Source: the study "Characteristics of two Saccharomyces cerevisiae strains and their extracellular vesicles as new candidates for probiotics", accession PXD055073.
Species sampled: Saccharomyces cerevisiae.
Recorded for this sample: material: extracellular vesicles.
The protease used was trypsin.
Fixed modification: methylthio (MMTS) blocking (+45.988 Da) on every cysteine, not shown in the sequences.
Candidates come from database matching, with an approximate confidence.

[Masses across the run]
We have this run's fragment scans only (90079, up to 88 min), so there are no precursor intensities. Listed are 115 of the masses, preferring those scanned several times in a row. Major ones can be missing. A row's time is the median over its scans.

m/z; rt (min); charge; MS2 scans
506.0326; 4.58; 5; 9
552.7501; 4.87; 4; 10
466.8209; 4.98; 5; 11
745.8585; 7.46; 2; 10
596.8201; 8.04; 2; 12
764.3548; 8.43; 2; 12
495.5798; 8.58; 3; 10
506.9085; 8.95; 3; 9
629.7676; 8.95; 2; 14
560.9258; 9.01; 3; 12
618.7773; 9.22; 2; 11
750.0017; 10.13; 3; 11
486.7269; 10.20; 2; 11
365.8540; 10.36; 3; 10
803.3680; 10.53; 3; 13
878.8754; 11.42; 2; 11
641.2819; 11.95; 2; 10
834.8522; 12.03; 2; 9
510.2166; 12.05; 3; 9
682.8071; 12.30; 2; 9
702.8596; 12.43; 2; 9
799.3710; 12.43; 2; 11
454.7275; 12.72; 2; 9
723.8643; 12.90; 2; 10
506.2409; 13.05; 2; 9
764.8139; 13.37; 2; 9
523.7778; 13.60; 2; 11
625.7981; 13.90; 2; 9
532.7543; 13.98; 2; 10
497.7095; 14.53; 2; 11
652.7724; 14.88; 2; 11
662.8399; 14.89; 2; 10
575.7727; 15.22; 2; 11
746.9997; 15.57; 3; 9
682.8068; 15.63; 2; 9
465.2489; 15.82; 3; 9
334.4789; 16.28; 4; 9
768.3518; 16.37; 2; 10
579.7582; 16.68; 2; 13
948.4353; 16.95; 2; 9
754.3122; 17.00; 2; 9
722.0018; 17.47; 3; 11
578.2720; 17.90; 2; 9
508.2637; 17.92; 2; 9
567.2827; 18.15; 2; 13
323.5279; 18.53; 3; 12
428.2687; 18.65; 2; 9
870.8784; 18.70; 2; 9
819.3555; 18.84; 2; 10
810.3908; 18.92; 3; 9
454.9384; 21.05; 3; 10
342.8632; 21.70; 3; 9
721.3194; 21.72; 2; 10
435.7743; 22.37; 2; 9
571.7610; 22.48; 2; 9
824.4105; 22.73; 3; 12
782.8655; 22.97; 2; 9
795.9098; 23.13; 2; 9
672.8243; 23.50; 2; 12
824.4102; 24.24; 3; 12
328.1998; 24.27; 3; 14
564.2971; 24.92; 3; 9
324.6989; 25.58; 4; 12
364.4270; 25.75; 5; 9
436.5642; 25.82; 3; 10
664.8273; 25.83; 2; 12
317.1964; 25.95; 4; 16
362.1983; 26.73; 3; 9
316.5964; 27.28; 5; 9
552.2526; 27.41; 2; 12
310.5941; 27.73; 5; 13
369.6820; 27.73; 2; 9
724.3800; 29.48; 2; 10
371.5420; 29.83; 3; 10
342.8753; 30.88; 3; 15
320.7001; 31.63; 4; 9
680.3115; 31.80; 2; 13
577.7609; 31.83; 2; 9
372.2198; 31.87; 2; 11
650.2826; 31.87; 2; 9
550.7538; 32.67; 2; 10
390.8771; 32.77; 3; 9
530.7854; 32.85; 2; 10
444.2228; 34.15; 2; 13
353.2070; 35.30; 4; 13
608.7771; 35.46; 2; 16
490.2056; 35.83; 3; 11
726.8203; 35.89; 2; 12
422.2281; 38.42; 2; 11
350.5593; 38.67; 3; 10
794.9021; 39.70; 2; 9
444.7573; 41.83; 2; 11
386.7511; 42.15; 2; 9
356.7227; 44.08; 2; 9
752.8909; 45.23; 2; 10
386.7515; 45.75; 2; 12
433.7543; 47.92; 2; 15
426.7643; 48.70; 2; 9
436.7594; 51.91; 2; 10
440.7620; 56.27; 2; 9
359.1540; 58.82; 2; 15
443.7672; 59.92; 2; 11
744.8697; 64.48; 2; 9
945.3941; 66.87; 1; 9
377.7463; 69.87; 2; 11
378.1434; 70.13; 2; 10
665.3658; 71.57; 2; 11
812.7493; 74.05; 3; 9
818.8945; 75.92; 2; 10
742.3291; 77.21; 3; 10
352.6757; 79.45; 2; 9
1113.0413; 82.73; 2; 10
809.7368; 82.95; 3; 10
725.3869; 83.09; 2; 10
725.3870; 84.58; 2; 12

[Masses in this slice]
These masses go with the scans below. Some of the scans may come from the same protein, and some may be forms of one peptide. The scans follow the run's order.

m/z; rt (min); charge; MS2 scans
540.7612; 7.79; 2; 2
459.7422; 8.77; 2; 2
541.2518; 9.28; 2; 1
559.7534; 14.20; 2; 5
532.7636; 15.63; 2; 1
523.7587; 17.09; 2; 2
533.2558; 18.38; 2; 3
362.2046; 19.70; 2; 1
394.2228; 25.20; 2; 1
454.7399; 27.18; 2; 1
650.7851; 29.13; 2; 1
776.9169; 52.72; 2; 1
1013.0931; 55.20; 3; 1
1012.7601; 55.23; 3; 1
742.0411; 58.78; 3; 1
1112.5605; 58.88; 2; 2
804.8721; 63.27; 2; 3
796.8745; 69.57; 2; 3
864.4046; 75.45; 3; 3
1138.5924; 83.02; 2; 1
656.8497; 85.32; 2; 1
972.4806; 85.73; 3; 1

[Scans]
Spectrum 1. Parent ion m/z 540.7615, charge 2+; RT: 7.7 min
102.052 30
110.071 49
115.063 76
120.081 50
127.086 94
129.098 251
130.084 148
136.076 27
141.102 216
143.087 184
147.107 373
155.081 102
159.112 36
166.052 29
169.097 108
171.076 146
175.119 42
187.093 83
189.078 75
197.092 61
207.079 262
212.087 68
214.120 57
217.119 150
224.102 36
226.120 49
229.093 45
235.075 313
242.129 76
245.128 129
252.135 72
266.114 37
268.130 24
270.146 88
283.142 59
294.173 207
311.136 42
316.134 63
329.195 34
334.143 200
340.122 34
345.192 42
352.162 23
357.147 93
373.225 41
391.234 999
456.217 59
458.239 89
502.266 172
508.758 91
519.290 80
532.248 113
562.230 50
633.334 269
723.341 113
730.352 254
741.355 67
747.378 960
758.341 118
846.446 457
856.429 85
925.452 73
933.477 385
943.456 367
Peak assignments:
| m/z | ion |
|---|---|
| 391.234 | y3 +PFK |
| 519.290 | y4 +Q |
| 633.334 | y5 +N |
| 747.378 | y6 +N |
| 846.446 | y7 +V |
| 933.477 | y8 +S |
| 235.075 | b2 +M(+15.99)S |
| 334.143 | b3 +V |
| 562.230 | b5 +NN |
| 373.225 | y3-H2O |
| 502.266 | y4-NH3 |
| 730.352 | y6-NH3 |
| 458.239 | y8-H2O^2 |
| 171.076 | b2-CH4SO |
| 270.146 | b3-CH4SO |
| 316.134 | b3-H2O |
| 723.341 | b7-CH4SO |
| 207.079 | a2 |
| 508.758 | prec-CH4SO^2 |
| 532.248 | prec-NH3^2 |
| 214.120 | int VN |
| 226.120 | int QP |
| 229.093 | int NN |
| 245.128 | int PF |
| 456.217 | int VNNQ |
| 120.081 | imm(F) |
ID: M(+15.99)SVNNQPFK (confident)
Protein: Invertase 2 (SUC2, P00724)

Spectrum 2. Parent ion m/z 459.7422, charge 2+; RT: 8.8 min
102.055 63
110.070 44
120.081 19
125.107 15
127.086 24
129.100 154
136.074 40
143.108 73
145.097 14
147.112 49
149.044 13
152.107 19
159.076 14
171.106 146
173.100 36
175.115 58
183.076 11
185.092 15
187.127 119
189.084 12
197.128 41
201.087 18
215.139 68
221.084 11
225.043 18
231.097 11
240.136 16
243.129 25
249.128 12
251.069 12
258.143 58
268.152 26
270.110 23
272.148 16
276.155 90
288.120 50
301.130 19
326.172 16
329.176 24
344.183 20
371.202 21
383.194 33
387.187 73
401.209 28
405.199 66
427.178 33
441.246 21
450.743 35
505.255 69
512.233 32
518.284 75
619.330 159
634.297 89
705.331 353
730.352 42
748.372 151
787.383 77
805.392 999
Peak assignments:
| m/z | ion |
|---|---|
| 147.112 | y1 +K |
| 276.155 | y2 +E |
| 405.199 | y3 +E |
| 518.284 | y4 +L |
| 619.330 | y5 +T |
| 748.372 | y6 +E |
| 805.392 | y7 +G |
| 401.209 | b4 |
| 258.143 | y2-H2O |
| 387.187 | y3-H2O |
| 730.352 | y6-H2O |
| 787.383 | y7-H2O |
| 383.194 | b4-H2O |
| 450.743 | prec-H2O^2 |
| 197.128 | int TL-H2O |
| 215.139 | int TL |
| 231.097 | int ET |
| 270.110 | int GET-H2O |
| 288.120 | int GET |
| 326.172 | int ETL-H2O |
| 344.183 | int ETL |
| 102.055 | imm(E) |
ID: IGETLEEK (confident)
Protein: Triosephosphate isomerase (TPI1, P00942)

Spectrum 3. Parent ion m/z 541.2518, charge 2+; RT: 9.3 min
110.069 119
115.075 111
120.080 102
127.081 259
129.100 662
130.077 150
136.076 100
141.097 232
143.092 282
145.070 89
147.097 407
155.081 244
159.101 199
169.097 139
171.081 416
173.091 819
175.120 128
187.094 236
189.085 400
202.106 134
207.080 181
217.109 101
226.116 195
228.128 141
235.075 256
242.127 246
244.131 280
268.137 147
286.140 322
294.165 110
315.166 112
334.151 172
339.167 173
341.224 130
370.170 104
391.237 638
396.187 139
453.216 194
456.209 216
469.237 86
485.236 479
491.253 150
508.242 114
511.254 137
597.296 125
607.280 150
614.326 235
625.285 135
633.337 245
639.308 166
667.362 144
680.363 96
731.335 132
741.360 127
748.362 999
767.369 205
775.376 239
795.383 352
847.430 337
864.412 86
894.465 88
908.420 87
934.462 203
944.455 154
Compared with scan 1, this peptide measures about 0.98 Da heavier. The peaks in common include that scan's b2, y3 and y5. Moved by the same mass: scan 1's y6 to 748.362, y7 to 847.430, y8 to 934.462.
Peak assignments:
| m/z | ion |
|---|---|
| 391.237 | y3 +PFK |
| 633.337 | y5 +NQ |
| 748.362 | y6 +N(+0.98) |
| 847.430 | y7 +V |
| 934.462 | y8 +S |
| 235.075 | b2 +M(+15.99)S |
| 731.335 | y6-NH3 |
| 207.080 | a2 |
| 120.080 | imm(F) |
ID: M(+15.99)SVN(+0.98)NQPFK (probable)
Protein: Invertase 2 (SUC2, P00724)

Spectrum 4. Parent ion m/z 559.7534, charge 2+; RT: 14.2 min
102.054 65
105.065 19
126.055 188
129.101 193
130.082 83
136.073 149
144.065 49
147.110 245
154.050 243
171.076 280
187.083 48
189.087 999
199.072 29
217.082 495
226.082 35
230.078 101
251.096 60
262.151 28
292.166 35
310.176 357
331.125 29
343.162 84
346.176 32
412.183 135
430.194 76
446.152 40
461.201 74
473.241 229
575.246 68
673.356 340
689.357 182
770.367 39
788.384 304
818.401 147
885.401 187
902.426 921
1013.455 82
Peak assignments:
| m/z | ion |
|---|---|
| 147.110 | y1 +K |
| 310.176 | y2 +Y |
| 473.241 | y3 +Y |
| 673.356 | y5 +LS |
| 788.384 | y6 +D |
| 902.426 | y7 +N |
| 217.082 | b2 +SE |
| 331.125 | b3 +N |
| 446.152 | b4 +D |
| 129.101 | y1-H2O |
| 292.166 | y2-H2O |
| 770.367 | y6-H2O |
| 885.401 | y7-NH3 |
| 1013.455 | y8-H2O |
| 199.072 | b2-H2O |
| 189.087 | a2 |
| 230.078 | int ND |
| 343.162 | int NDL |
| 430.194 | int NDLS |
| 102.054 | imm(E) |
ID: SENDLSYYK (confident)
Protein: Invertase 2 (SUC2, P00724)

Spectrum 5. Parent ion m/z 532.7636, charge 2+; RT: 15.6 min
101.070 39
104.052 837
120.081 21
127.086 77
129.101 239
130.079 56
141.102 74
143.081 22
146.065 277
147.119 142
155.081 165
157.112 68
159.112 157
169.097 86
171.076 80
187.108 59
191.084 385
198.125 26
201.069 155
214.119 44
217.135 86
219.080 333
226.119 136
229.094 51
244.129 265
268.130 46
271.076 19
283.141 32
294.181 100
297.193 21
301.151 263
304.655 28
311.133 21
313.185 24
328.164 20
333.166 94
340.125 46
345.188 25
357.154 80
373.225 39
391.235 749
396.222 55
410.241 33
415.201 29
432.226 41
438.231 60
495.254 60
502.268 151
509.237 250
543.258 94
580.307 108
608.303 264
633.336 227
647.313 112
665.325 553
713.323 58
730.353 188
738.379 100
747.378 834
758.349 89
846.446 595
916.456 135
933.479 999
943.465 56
Relative to scan 1, the neutral mass is about 16.00 Da lighter. The peaks in common include that scan's y3, y5, y6, y7 and y8. Moved by the same mass: that scan's b2 to 219.080.
Peak assignments:
| m/z | ion |
|---|---|
| 294.181 | y2 +FK |
| 391.235 | y3 +P |
| 633.336 | y5 +NQ |
| 747.378 | y6 +N |
| 846.446 | y7 +V |
| 933.479 | y8 +S |
| 219.080 | b2 +MS |
| 129.101 | y1-H2O |
| 373.225 | y3-H2O |
| 502.268 | y4-NH3 |
| 730.353 | y6-NH3 |
| 916.456 | y8-NH3 |
| 201.069 | b2-H2O |
| 191.084 | a2 |
| 159.112 | int SV-CO |
| 169.097 | int SV-H2O |
| 187.108 | int SV |
| 198.125 | int QP-CO |
| 214.119 | int VN |
| 226.119 | int QP |
| 229.094 | int NN |
| 283.141 | int SVN-H2O |
| 301.151 | int SVN |
| 328.164 | int VNN |
| 357.154 | int NNQ |
| 101.070 | imm(Q) |
| 104.052 | imm(M) |
| 120.081 | imm(F) |
ID: MSVNNQPFK (confident)
Protein: Invertase 2 (SUC2, P00724)

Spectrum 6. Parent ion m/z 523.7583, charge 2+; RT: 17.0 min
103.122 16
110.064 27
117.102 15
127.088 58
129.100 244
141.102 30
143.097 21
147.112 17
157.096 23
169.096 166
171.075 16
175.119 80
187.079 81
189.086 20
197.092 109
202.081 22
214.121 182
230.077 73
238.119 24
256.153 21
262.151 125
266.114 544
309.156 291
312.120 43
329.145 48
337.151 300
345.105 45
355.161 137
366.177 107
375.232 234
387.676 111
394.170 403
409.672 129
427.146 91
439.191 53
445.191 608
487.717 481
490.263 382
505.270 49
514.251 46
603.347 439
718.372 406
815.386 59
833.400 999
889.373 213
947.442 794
Peak assignments:
| m/z | ion |
|---|---|
| 175.119 | y1 +R |
| 262.151 | y2 +S |
| 375.232 | y3 +I |
| 490.263 | y4 +D |
| 603.347 | y5 +L |
| 718.372 | y6 +D |
| 833.400 | y7 +D |
| 947.442 | y8 +N |
| 214.121 | b2 +VN |
| 329.145 | b3 +D |
| 815.386 | y7-H2O |
| 197.092 | b2-NH3 |
| 312.120 | b3-NH3 |
| 427.146 | b4-NH3 |
| 202.081 | int ND-CO |
| 230.077 | int ND |
| 345.105 | int NDD |
ID: VNDDLDISR (confident)
Protein: a variant or close relative of Probable 1,3-beta-glucanosyltransferase GAS3 (GAS3, Q03655)

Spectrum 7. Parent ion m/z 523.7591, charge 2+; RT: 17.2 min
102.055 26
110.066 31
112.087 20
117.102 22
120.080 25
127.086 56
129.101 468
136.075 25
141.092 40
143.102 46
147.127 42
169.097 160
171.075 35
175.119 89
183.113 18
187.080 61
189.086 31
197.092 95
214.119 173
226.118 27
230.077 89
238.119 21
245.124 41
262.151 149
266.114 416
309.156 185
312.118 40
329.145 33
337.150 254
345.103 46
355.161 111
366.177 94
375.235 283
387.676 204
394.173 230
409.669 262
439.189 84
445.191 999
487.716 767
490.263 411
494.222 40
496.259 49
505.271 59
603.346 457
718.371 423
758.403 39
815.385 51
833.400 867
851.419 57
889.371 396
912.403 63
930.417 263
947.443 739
The same precursor as scan 6 and at about the same time. The peaks in common include scan 6's y1, y2, y3, y4, y5, y6, y7 and y8.
Peak assignments:
| m/z | ion |
|---|---|
| 175.119 | y1 +R |
| 262.151 | y2 +S |
| 375.235 | y3 +I |
| 490.263 | y4 +D |
| 603.346 | y5 +L |
| 718.371 | y6 +D |
| 833.400 | y7 +D |
| 947.443 | y8 +N |
| 214.119 | b2 +VN |
| 329.145 | b3 +D |
| 245.124 | y2-NH3 |
| 815.385 | y7-H2O |
| 930.417 | y8-NH3 |
| 197.092 | b2-NH3 |
| 312.118 | b3-NH3 |
| 230.077 | int ND |
| 345.103 | int NDD |
| 112.087 | imm(R-NH3) |
ID: VNDDLDISR (confident)
Protein: a variant or close relative of Probable 1,3-beta-glucanosyltransferase GAS3 (GAS3, Q03655)

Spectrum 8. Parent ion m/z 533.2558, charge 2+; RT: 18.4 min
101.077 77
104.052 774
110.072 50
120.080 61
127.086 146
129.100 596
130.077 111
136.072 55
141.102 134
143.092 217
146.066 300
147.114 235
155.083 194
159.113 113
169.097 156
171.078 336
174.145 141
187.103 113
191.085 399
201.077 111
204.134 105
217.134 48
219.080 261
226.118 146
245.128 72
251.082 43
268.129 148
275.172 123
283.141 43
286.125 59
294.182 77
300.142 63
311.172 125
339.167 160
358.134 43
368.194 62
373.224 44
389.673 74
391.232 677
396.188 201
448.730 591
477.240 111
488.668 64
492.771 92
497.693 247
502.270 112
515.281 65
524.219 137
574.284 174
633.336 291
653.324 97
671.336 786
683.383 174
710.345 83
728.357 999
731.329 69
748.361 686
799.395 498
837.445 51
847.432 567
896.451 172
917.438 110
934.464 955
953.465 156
Compared with scan 5, this peptide measures about 0.98 Da heavier. The peaks in common include that scan's b2, y2, y3 and y5. Shifted by that mass: that scan's y6 to 748.361, y7 to 847.432, y8 to 934.464.
Peak assignments:
| m/z | ion |
|---|---|
| 147.114 | y1 +K |
| 294.182 | y2 +F |
| 391.232 | y3 +P |
| 633.336 | y5 +NQ |
| 748.361 | y6 +N(+0.98) |
| 847.432 | y7 +V |
| 934.464 | y8 +S |
| 219.080 | b2 +MS |
| 373.224 | y3-H2O |
| 502.270 | y4-NH3 |
| 731.329 | y6-NH3 |
| 917.438 | y8-NH3 |
| 191.085 | a2 |
| 358.134 | int N(+0.98)NQ |
| 104.052 | imm(M) |
| 120.080 | imm(F) |
ID: MSVN(+0.98)NQPFK (probable)
Protein: Invertase 2 (SUC2, P00724)

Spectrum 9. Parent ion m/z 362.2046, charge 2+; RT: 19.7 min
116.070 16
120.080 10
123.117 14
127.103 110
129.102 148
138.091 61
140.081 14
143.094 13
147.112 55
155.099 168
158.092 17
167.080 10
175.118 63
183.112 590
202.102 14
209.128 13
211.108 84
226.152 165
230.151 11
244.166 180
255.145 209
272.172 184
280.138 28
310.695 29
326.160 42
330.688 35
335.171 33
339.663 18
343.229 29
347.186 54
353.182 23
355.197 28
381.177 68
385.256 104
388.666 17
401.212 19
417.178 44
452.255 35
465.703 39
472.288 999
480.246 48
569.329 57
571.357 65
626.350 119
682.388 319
Peak assignments:
| m/z | ion |
|---|---|
| 147.112 | y1 +K |
| 244.166 | y2 +P |
| 569.329 | y5 +PEV |
| 626.350 | y6 +G |
| 381.177 | b4 |
| 480.246 | b5 +V |
| 129.102 | y1-H2O |
| 353.182 | a4 |
ID: PGPEVPK (probable)
Protein: 6-phosphogluconate dehydrogenase, decarboxylating 1 (GND1, P38720)

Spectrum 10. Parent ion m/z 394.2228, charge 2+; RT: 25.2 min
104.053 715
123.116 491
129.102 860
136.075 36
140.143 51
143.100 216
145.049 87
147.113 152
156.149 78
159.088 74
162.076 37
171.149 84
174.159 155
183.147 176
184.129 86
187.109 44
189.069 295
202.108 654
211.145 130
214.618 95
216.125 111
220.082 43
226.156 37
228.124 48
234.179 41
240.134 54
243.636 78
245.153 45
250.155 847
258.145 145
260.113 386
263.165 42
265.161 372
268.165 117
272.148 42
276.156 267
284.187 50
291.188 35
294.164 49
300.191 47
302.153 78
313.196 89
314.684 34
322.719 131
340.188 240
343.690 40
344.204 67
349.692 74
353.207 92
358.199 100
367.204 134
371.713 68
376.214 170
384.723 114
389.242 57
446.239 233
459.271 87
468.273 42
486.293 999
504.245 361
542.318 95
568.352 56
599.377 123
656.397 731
Peak assignments:
| m/z | ion |
|---|---|
| 147.113 | y1 +K |
| 276.156 | y2 +E |
| 389.242 | y3 +I |
| 486.293 | y4 +P |
| 599.377 | y5 +L |
| 300.191 | y5^2 |
| 656.397 | y6 +G |
| 189.069 | b2 +MG |
| 302.153 | b3 +L |
| 129.102 | y1-H2O |
| 258.145 | y2-H2O |
| 291.188 | y5-H2O^2 |
| 268.165 | int GLP |
| 340.188 | int PIE |
| 104.053 | imm(M) |
ID: MGLPIEK (confident)
Protein: Threonine synthase (THR4, P16120)

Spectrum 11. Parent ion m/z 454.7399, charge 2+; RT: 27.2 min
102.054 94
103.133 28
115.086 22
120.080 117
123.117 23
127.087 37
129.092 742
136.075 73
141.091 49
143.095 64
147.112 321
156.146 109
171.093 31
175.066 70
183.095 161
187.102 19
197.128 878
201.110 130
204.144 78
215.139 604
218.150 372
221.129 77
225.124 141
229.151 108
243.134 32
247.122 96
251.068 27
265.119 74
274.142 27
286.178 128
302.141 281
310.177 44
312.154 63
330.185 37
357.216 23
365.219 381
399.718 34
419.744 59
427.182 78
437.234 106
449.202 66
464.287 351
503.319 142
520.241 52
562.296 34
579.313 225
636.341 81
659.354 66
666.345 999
Peak assignments:
| m/z | ion |
|---|---|
| 147.112 | y1 +K |
| 218.150 | y2 +A |
| 365.219 | y3 +F |
| 464.287 | y4 +V |
| 579.313 | y5 +D |
| 666.345 | y6 +S |
| 243.134 | b2 +EI |
| 225.124 | b2-H2O |
| 312.154 | b3-H2O |
| 427.182 | b4-H2O |
| 102.054 | a1 |
| 215.139 | a2 |
| 449.202 | int SDVF |
| 120.080 | imm(F) |
ID: EISDVFAK (confident)
Protein: 6-phosphogluconate dehydrogenase, decarboxylating 1 (GND1, P38720)

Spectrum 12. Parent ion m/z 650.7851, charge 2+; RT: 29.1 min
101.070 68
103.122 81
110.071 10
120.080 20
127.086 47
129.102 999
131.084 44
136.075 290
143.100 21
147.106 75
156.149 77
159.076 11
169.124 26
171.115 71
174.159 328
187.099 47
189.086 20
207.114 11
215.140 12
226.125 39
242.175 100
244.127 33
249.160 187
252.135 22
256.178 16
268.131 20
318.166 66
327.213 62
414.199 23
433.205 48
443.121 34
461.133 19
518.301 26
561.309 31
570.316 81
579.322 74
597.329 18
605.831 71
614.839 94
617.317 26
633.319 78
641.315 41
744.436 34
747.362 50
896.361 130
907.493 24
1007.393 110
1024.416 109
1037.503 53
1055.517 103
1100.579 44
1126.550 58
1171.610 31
Peak assignments:
| m/z | ion |
|---|---|
| 433.205 | y4 |
| 633.319 | y6 +SL |
| 747.362 | y7 +N |
| 896.361 | y8 +C |
| 1024.416 | y9 +Q |
| 129.102 | y1-H2O |
| 244.127 | y2-NH3 |
| 1007.393 | y9-NH3 |
| 249.160 | a2 |
| 101.070 | imm(Q) |
| 136.075 | imm(Y) |
ID: YLQCNSLDGNK (confident)
Protein: Probable 1,3-beta-glucanosyltransferase GAS3 (GAS3, Q03655)

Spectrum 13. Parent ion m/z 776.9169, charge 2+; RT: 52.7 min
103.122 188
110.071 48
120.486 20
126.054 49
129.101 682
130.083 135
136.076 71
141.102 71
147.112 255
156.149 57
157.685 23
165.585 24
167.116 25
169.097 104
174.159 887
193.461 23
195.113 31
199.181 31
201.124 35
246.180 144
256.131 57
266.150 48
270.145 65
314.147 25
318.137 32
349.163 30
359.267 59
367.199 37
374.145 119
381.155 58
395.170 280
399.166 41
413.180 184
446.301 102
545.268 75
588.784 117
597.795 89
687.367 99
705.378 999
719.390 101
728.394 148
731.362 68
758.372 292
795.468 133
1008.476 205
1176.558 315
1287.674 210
Peak assignments:
| m/z | ion |
|---|---|
| 147.112 | y1 +K |
| 246.180 | y2 +V |
| 359.267 | y3 +L |
| 446.301 | y4 +S |
| 795.468 | y7 +YSV |
| 1287.674 | y11 |
| 728.394 | y13^2 +PA |
| 195.113 | b2 +PP |
| 266.150 | b3 +A |
| 367.199 | b4 +T |
| 758.372 | b7 +YLD |
| 1008.476 | b9 +YS |
| 129.101 | y1-H2O |
| 719.390 | y13-H2O^2 |
| 1176.558 | b11-H2O |
| 167.116 | a2 |
| 270.145 | int PAT |
| 136.076 | imm(Y) |
ID: PPATYLDYSVSLVK (confident)
Protein: Triosephosphate isomerase (TPI1, P00942)

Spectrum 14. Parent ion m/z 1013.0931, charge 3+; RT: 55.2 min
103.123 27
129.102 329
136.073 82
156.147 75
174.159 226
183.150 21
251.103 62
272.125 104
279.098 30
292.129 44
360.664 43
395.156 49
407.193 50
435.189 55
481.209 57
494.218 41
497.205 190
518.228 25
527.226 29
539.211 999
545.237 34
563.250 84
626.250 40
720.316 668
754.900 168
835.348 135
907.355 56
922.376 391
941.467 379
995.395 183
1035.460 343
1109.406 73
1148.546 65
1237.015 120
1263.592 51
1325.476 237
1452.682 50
Peak assignments:
| m/z | ion |
|---|---|
| 395.156 | y3 +CAR |
| 494.218 | y4 +V |
| 720.316 | y6 +PE |
| 360.664 | y6^2 |
| 835.348 | y7 +D |
| 922.376 | y8 +S |
| 1035.460 | y9 +L |
| 518.228 | y9^2 |
| 1148.546 | y10 +I |
| 1263.592 | y11 +D |
| 1237.015 | y24^2 |
| 272.125 | b3 +GVD |
| 435.189 | b4 +Y |
| 563.250 | b5 +Q |
| 545.237 | b5-H2O |
| 129.102 | a2 |
| 407.193 | a4 |
| 251.103 | int DY-CO |
| 279.098 | int DY |
| 292.129 | int YQ |
| 136.073 | imm(Y) |
ID: GVDYQPGGSSGYDADSDTDILSDPEVCAR selected as M+2 (probable)
Protein: Probable 1,3-beta-glucanosyltransferase GAS3 (GAS3, Q03655)

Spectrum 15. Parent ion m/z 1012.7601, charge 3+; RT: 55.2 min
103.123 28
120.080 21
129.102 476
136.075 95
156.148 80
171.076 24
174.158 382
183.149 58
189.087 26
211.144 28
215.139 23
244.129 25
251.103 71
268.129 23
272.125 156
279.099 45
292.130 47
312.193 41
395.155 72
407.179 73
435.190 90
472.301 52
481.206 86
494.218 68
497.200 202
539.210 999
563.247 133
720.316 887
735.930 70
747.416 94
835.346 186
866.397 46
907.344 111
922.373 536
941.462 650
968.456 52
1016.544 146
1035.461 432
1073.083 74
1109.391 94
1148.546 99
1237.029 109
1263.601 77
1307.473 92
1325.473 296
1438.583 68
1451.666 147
Peak assignments:
| m/z | ion |
|---|---|
| 395.155 | y3 +CAR |
| 494.218 | y4 +V |
| 720.316 | y6 +PE |
| 835.346 | y7 +D |
| 922.373 | y8 +S |
| 1035.461 | y9 +L |
| 1148.546 | y10 +I |
| 1237.029 | y24^2 |
| 272.125 | b3 +GVD |
| 435.190 | b4 +Y |
| 563.247 | b5 +Q |
| 129.102 | a2 |
| 244.129 | a3 |
| 251.103 | int DY-CO |
| 279.099 | int DY |
| 292.130 | int YQ |
| 136.075 | imm(Y) |
ID: GVDYQPGGSSGYDADSDTDILSDPEVCAR selected as M+1 (probable)
Protein: Probable 1,3-beta-glucanosyltransferase GAS3 (GAS3, Q03655)

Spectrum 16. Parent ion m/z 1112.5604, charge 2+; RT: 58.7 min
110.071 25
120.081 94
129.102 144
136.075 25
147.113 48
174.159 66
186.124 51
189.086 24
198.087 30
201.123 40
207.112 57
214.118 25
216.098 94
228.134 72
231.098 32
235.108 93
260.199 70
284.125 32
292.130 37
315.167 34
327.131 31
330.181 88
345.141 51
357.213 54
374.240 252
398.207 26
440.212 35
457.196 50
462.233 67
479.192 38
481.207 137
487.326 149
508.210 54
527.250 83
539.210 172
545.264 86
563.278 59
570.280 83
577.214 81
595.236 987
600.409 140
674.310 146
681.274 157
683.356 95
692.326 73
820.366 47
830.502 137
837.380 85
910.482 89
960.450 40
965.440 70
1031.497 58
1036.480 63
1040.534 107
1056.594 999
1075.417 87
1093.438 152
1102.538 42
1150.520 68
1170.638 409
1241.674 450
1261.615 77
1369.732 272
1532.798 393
Peak assignments:
| m/z | ion |
|---|---|
| 147.113 | y1 +K |
| 260.199 | y2 +L |
| 374.240 | y3 +N |
| 487.326 | y4 +I |
| 600.409 | y5 +L |
| 830.502 | y7 +TE |
| 1056.594 | y9 +PE |
| 1170.638 | y10 +N |
| 1241.674 | y11 +A |
| 1369.732 | y12 +Q |
| 1532.798 | y13 +Y |
| 235.108 | b2 +FS |
| 462.233 | b4 +LN |
| 563.278 | b5 +T |
| 692.326 | b6 +E |
| 129.102 | y1-H2O |
| 357.213 | y3-NH3 |
| 330.181 | b3-H2O |
| 674.310 | b6-H2O |
| 837.380 | b7-H2O |
| 965.440 | b8-H2O |
| 1036.480 | b9-H2O |
| 1150.520 | b10-H2O |
| 207.112 | a2 |
| 198.087 | int NT-H2O |
| 201.123 | int SL |
| 216.098 | int NT |
| 228.134 | int LN |
| 231.098 | int TE |
| 292.130 | int YQ |
| 315.167 | int SLN |
| 327.131 | int NTE-H2O |
| 345.141 | int NTE |
| 457.196 | int PETE |
| 570.280 | int PETEL |
| 120.081 | imm(F) |
| 136.075 | imm(Y) |
ID: FSLNTEYQANPETELINLK (confident)
Protein: Invertase 2 (SUC2, P00724)

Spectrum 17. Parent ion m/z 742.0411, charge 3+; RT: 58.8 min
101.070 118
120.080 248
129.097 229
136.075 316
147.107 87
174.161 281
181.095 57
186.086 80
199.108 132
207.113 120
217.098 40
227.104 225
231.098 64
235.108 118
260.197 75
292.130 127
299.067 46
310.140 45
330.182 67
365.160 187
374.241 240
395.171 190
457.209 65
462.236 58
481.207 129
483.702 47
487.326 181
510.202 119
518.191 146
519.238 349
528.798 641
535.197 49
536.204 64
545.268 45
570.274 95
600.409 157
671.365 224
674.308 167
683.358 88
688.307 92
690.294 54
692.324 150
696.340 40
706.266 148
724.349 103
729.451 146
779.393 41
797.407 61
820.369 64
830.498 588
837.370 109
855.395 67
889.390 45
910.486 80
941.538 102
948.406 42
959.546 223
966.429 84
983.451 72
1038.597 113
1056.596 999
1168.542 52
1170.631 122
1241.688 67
Same neutral mass as scan 16, at another charge and at about the same time. Shared peaks include that scan's y2, y3, y4, y5, y7, y9, y10 and y11.
Peak assignments:
| m/z | ion |
|---|---|
| 260.197 | y2 +LK |
| 374.241 | y3 +N |
| 487.326 | y4 +I |
| 600.409 | y5 +L |
| 729.451 | y6 +E |
| 830.498 | y7 +T |
| 959.546 | y8 +E |
| 1056.596 | y9 +P |
| 528.798 | y9^2 |
| 1170.631 | y10 +N |
| 1241.688 | y11 +A |
| 235.108 | b2 +FS |
| 462.236 | b4 +LN |
| 692.324 | b6 +TE |
| 855.395 | b7 +Y |
| 983.451 | b8 +Q |
| 1168.542 | b10 +AN |
| 941.538 | y8-H2O |
| 1038.597 | y9-H2O |
| 217.098 | b2-H2O |
| 330.182 | b3-H2O |
| 545.268 | b5-H2O |
| 674.308 | b6-H2O |
| 837.370 | b7-H2O |
| 966.429 | b8-NH3 |
| 207.113 | a2 |
| 186.086 | int AN |
| 199.108 | int PE-CO |
| 227.104 | int PE |
| 231.098 | int TE |
| 292.130 | int YQ |
| 570.274 | int PETEL |
| 683.358 | int PETELI |
| 101.070 | imm(Q) |
| 120.080 | imm(F) |
| 136.075 | imm(Y) |
ID: FSLNTEYQANPETELINLK (confident)
Protein: Invertase 2 (SUC2, P00724)

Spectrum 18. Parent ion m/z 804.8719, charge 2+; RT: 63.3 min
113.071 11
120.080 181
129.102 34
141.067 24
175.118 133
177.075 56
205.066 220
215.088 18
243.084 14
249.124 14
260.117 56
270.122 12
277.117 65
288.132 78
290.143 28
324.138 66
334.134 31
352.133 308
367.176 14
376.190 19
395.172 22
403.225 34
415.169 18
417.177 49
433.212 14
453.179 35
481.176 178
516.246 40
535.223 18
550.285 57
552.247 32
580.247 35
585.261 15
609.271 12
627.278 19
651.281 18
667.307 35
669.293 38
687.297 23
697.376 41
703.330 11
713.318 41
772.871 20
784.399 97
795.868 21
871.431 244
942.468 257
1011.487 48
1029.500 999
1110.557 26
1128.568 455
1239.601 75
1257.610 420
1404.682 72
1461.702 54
Peak assignments:
| m/z | ion |
|---|---|
| 175.118 | y1 +R |
| 290.143 | y2 +D |
| 784.399 | y6 |
| 871.431 | y7 +S |
| 942.468 | y8 +A |
| 1029.500 | y9 +S |
| 1128.568 | y10 +V |
| 1257.610 | y11 +E |
| 1404.682 | y12 +F |
| 1461.702 | y13 +G |
| 205.066 | b2 +M(+15.99)G |
| 352.133 | b3 +F |
| 481.176 | b4 +E |
| 580.247 | b5 +V |
| 1011.487 | y9-H2O |
| 1110.557 | y10-H2O |
| 1239.601 | y11-H2O |
| 141.067 | b2-CH4SO |
| 288.132 | b3-CH4SO |
| 417.177 | b4-CH4SO |
| 516.246 | b5-CH4SO |
| 324.138 | a3 |
| 453.179 | a4 |
| 552.247 | a5 |
| 772.871 | prec-CH4SO^2 |
| 795.868 | prec-H2O^2 |
| 249.124 | int FE-CO |
| 277.117 | int FE |
| 376.190 | int FEV |
| 120.080 | imm(F) |
ID: M(+15.99)GFEVSASSFFLDR (confident)
Protein: Invertase 2 (SUC2, P00724)

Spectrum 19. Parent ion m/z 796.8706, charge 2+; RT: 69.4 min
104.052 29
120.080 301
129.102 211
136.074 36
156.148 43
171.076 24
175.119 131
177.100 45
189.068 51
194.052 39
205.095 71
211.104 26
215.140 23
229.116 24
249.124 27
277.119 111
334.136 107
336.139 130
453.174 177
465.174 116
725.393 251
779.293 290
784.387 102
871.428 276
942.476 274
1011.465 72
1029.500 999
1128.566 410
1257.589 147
Relative to scan 18, this peptide measures about 16.00 Da lighter. Recurring here: scan 18's y1, y6, y7, y8, y9, y10 and y11. Shifted by that mass: that scan's b2 to 189.068, b3 to 336.139, b4 to 465.174.
Peak assignments:
| m/z | ion |
|---|---|
| 175.119 | y1 +R |
| 784.387 | y6 |
| 871.428 | y7 +S |
| 942.476 | y8 +A |
| 1029.500 | y9 +S |
| 1128.566 | y10 +V |
| 1257.589 | y11 +E |
| 189.068 | b2 +MG |
| 336.139 | b3 +F |
| 465.174 | b4 +E |
| 177.100 | int GF-CO |
| 205.095 | int GF |
| 229.116 | int EV |
| 249.124 | int FE-CO |
| 277.119 | int FE |
| 104.052 | imm(M) |
| 120.080 | imm(F) |
ID: MGFEVSASSFFLDR (confident)
Protein: Invertase 2 (SUC2, P00724)

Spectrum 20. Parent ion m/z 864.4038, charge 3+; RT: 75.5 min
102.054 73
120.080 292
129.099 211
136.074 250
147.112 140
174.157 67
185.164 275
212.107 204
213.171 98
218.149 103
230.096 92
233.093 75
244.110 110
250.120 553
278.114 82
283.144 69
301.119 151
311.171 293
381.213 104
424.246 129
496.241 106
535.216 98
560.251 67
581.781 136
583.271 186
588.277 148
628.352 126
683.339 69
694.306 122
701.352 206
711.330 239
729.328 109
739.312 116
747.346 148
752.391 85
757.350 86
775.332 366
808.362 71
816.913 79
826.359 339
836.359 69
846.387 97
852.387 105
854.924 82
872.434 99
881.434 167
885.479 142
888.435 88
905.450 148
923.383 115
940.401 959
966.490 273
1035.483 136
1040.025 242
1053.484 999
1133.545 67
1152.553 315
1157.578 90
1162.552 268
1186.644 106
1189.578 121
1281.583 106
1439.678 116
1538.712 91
Peak assignments:
| m/z | ion |
|---|---|
| 147.112 | y1 +K |
| 218.149 | y2 +A |
| 381.213 | y3 +Y |
| 496.241 | y4 +D |
| 583.271 | y5 +S |
| 711.330 | y6 +Q |
| 826.359 | y7 +D |
| 940.401 | y8 +N |
| 1053.484 | y9 +I |
| 1152.553 | y10 +V |
| 1281.583 | y11 +E |
| 278.114 | b2 +NY |
| 588.277 | b5 +PNV |
| 905.450 | b8 +LGF |
| 1538.712 | b14 |
| 694.306 | y6-NH3 |
| 923.383 | y8-NH3 |
| 1035.483 | b9-NH3 |
| 250.120 | a2 |
| 311.171 | int PNV |
| 102.054 | imm(E) |
| 120.080 | imm(F) |
| 136.074 | imm(Y) |
ID: NYPNVLGFFSGNEVINDQSDYAK (confident)
Protein: Probable 1,3-beta-glucanosyltransferase GAS3 (GAS3, Q03655)

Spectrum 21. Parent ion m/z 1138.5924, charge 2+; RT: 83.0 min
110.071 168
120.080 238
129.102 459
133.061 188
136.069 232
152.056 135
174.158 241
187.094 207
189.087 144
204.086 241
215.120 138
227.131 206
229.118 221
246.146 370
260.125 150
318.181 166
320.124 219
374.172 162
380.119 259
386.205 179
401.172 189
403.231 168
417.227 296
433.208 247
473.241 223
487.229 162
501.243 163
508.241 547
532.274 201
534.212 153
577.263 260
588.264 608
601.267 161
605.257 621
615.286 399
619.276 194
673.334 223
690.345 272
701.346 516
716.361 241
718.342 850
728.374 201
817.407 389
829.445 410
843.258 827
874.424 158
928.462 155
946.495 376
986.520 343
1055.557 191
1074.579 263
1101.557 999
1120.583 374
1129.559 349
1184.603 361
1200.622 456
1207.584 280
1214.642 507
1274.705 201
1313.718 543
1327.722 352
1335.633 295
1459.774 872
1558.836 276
Peak assignments:
| m/z | ion |
|---|---|
| 133.061 | y1 +N |
| 246.146 | y2 +I |
| 946.495 | y8 |
| 1074.579 | y9 +K |
| 1274.705 | y11 +SL |
| 1459.774 | y14 +GGA |
| 1558.836 | y15 +V |
| 401.172 | b4 |
| 605.257 | b6 +GF |
| 718.342 | b7 +L |
| 817.407 | b8 +V |
| 874.424 | b9 +G |
| 229.118 | y2-NH3 |
| 928.462 | y8-H2O |
| 1327.722 | y12-H2O |
| 1184.603 | b13-H2O |
| 577.263 | a6 |
| 690.345 | a7 |
| 318.181 | int GFL |
| 320.124 | int DGF |
| 374.172 | int PEF |
| 433.208 | int DGFL |
| 473.241 | int PEFV |
| 588.264 | int PEFVD |
| 701.346 | int PEFVDI |
| 120.080 | imm(F) |
ID: ADVDGFLVGGASLKPEFVDIIN (probable)
Protein: Triosephosphate isomerase (TPI1, P00942)

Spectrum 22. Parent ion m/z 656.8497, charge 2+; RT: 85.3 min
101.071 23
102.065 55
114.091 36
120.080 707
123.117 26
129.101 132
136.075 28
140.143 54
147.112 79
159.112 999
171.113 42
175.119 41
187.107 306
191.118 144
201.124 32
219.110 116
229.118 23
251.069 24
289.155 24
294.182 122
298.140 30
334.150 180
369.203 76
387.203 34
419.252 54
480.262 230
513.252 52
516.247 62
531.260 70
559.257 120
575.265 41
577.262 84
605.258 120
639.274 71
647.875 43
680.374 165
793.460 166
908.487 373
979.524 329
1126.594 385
Peak assignments:
| m/z | ion |
|---|---|
| 147.112 | y1 +K |
| 294.182 | y2 +F |
| 480.262 | y3 +W |
| 680.374 | y5 +SL |
| 793.460 | y6 +L |
| 908.487 | y7 +D |
| 979.524 | y8 +A |
| 1126.594 | y9 +F |
| 187.107 | b2 +SV |
| 129.101 | y1-H2O |
| 387.203 | b4-H2O |
| 159.112 | a2 |
| 201.124 | int LS |
| 229.118 | int DL |
| 120.080 | imm(F) |
ID: SVFADLSLWFK (confident)
Protein: Invertase 2 (SUC2, P00724)

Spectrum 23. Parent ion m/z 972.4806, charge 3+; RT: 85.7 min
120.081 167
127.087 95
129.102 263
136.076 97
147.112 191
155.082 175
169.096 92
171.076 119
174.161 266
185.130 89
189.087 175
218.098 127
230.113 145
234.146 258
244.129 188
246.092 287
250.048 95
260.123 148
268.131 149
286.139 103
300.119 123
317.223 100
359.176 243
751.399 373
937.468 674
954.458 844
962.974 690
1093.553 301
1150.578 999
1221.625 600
Peak assignments:
| m/z | ion |
|---|---|
| 147.112 | y1 +K |
| 234.146 | y2 +S |
| 751.399 | y7 |
| 937.468 | y9 +GE |
| 1093.553 | y11 +GV |
| 1150.578 | y12 +G |
| 1221.625 | y13 +A |
| 246.092 | b2 +NM |
| 359.176 | b3 +I |
| 129.102 | y1-H2O |
| 218.098 | a2 |
| 171.076 | int TS-H2O |
| 185.130 | int AI |
| 189.087 | int TS |
| 260.123 | int TGT |
| 268.131 | int VGE-H2O |
| 286.139 | int VGE |
| 120.081 | imm(F) |
ID: NMITGTSQADCAILIIAGGVGEFEAGISK selected as M+3 (probable)
Protein: Elongation factor 1-alpha (TEF1, P02994)

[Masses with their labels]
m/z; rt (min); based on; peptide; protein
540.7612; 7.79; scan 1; M(+15.99)SVNNQPFK; SUC2
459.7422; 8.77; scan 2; IGETLEEK; TPI1
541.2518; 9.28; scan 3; M(+15.99)SVN(+0.98)NQPFK; SUC2
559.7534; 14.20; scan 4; SENDLSYYK; SUC2
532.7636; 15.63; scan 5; MSVNNQPFK; SUC2
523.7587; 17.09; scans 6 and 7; VNDDLDISR; a variant or close relative of GAS3
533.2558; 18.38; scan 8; MSVN(+0.98)NQPFK; SUC2
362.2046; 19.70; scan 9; PGPEVPK; GND1
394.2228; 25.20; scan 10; MGLPIEK; THR4
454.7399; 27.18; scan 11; EISDVFAK; GND1
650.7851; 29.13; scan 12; YLQCNSLDGNK; GAS3
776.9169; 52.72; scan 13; PPATYLDYSVSLVK; TPI1
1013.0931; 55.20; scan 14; GVDYQPGGSSGYDADSDTDILSDPEVCAR selected as M+2; GAS3
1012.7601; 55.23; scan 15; GVDYQPGGSSGYDADSDTDILSDPEVCAR selected as M+1; GAS3
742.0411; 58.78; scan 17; FSLNTEYQANPETELINLK; SUC2
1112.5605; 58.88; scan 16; FSLNTEYQANPETELINLK; SUC2
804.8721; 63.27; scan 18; M(+15.99)GFEVSASSFFLDR; SUC2
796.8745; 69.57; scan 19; MGFEVSASSFFLDR; SUC2
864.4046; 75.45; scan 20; NYPNVLGFFSGNEVINDQSDYAK; GAS3
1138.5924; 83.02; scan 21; ADVDGFLVGGASLKPEFVDIIN; TPI1
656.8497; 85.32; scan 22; SVFADLSLWFK; SUC2
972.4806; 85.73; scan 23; NMITGTSQADCAILIIAGGVGEFEAGISK selected as M+3; TEF1

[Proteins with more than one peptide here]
- Scans 1, 3, 4, 5, 8, 16, 17, 18, 19 and 22: 5 peptides of Invertase 2 (SUC2, P00724). These scans cover residues 332-350, 406-416, 427-440 and 458-475 of its 532 residues.
- Scans 2, 13 and 21: 3 peptides of Triosephosphate isomerase (TPI1, P00942). These scans cover residues 42-55, 127-134 and 224-245 of its 248 residues.
- Scans 6, 7, 12, 14, 15 and 20: 4 peptides of Probable 1,3-beta-glucanosyltransferase GAS3 (GAS3, Q03655) or of its close relatives.
- Scans 9 and 11: 2 peptides of 6-phosphogluconate dehydrogenase, decarboxylating 1 (GND1, P38720). These scans cover residues 213-220 and 303-309 of its 489 residues.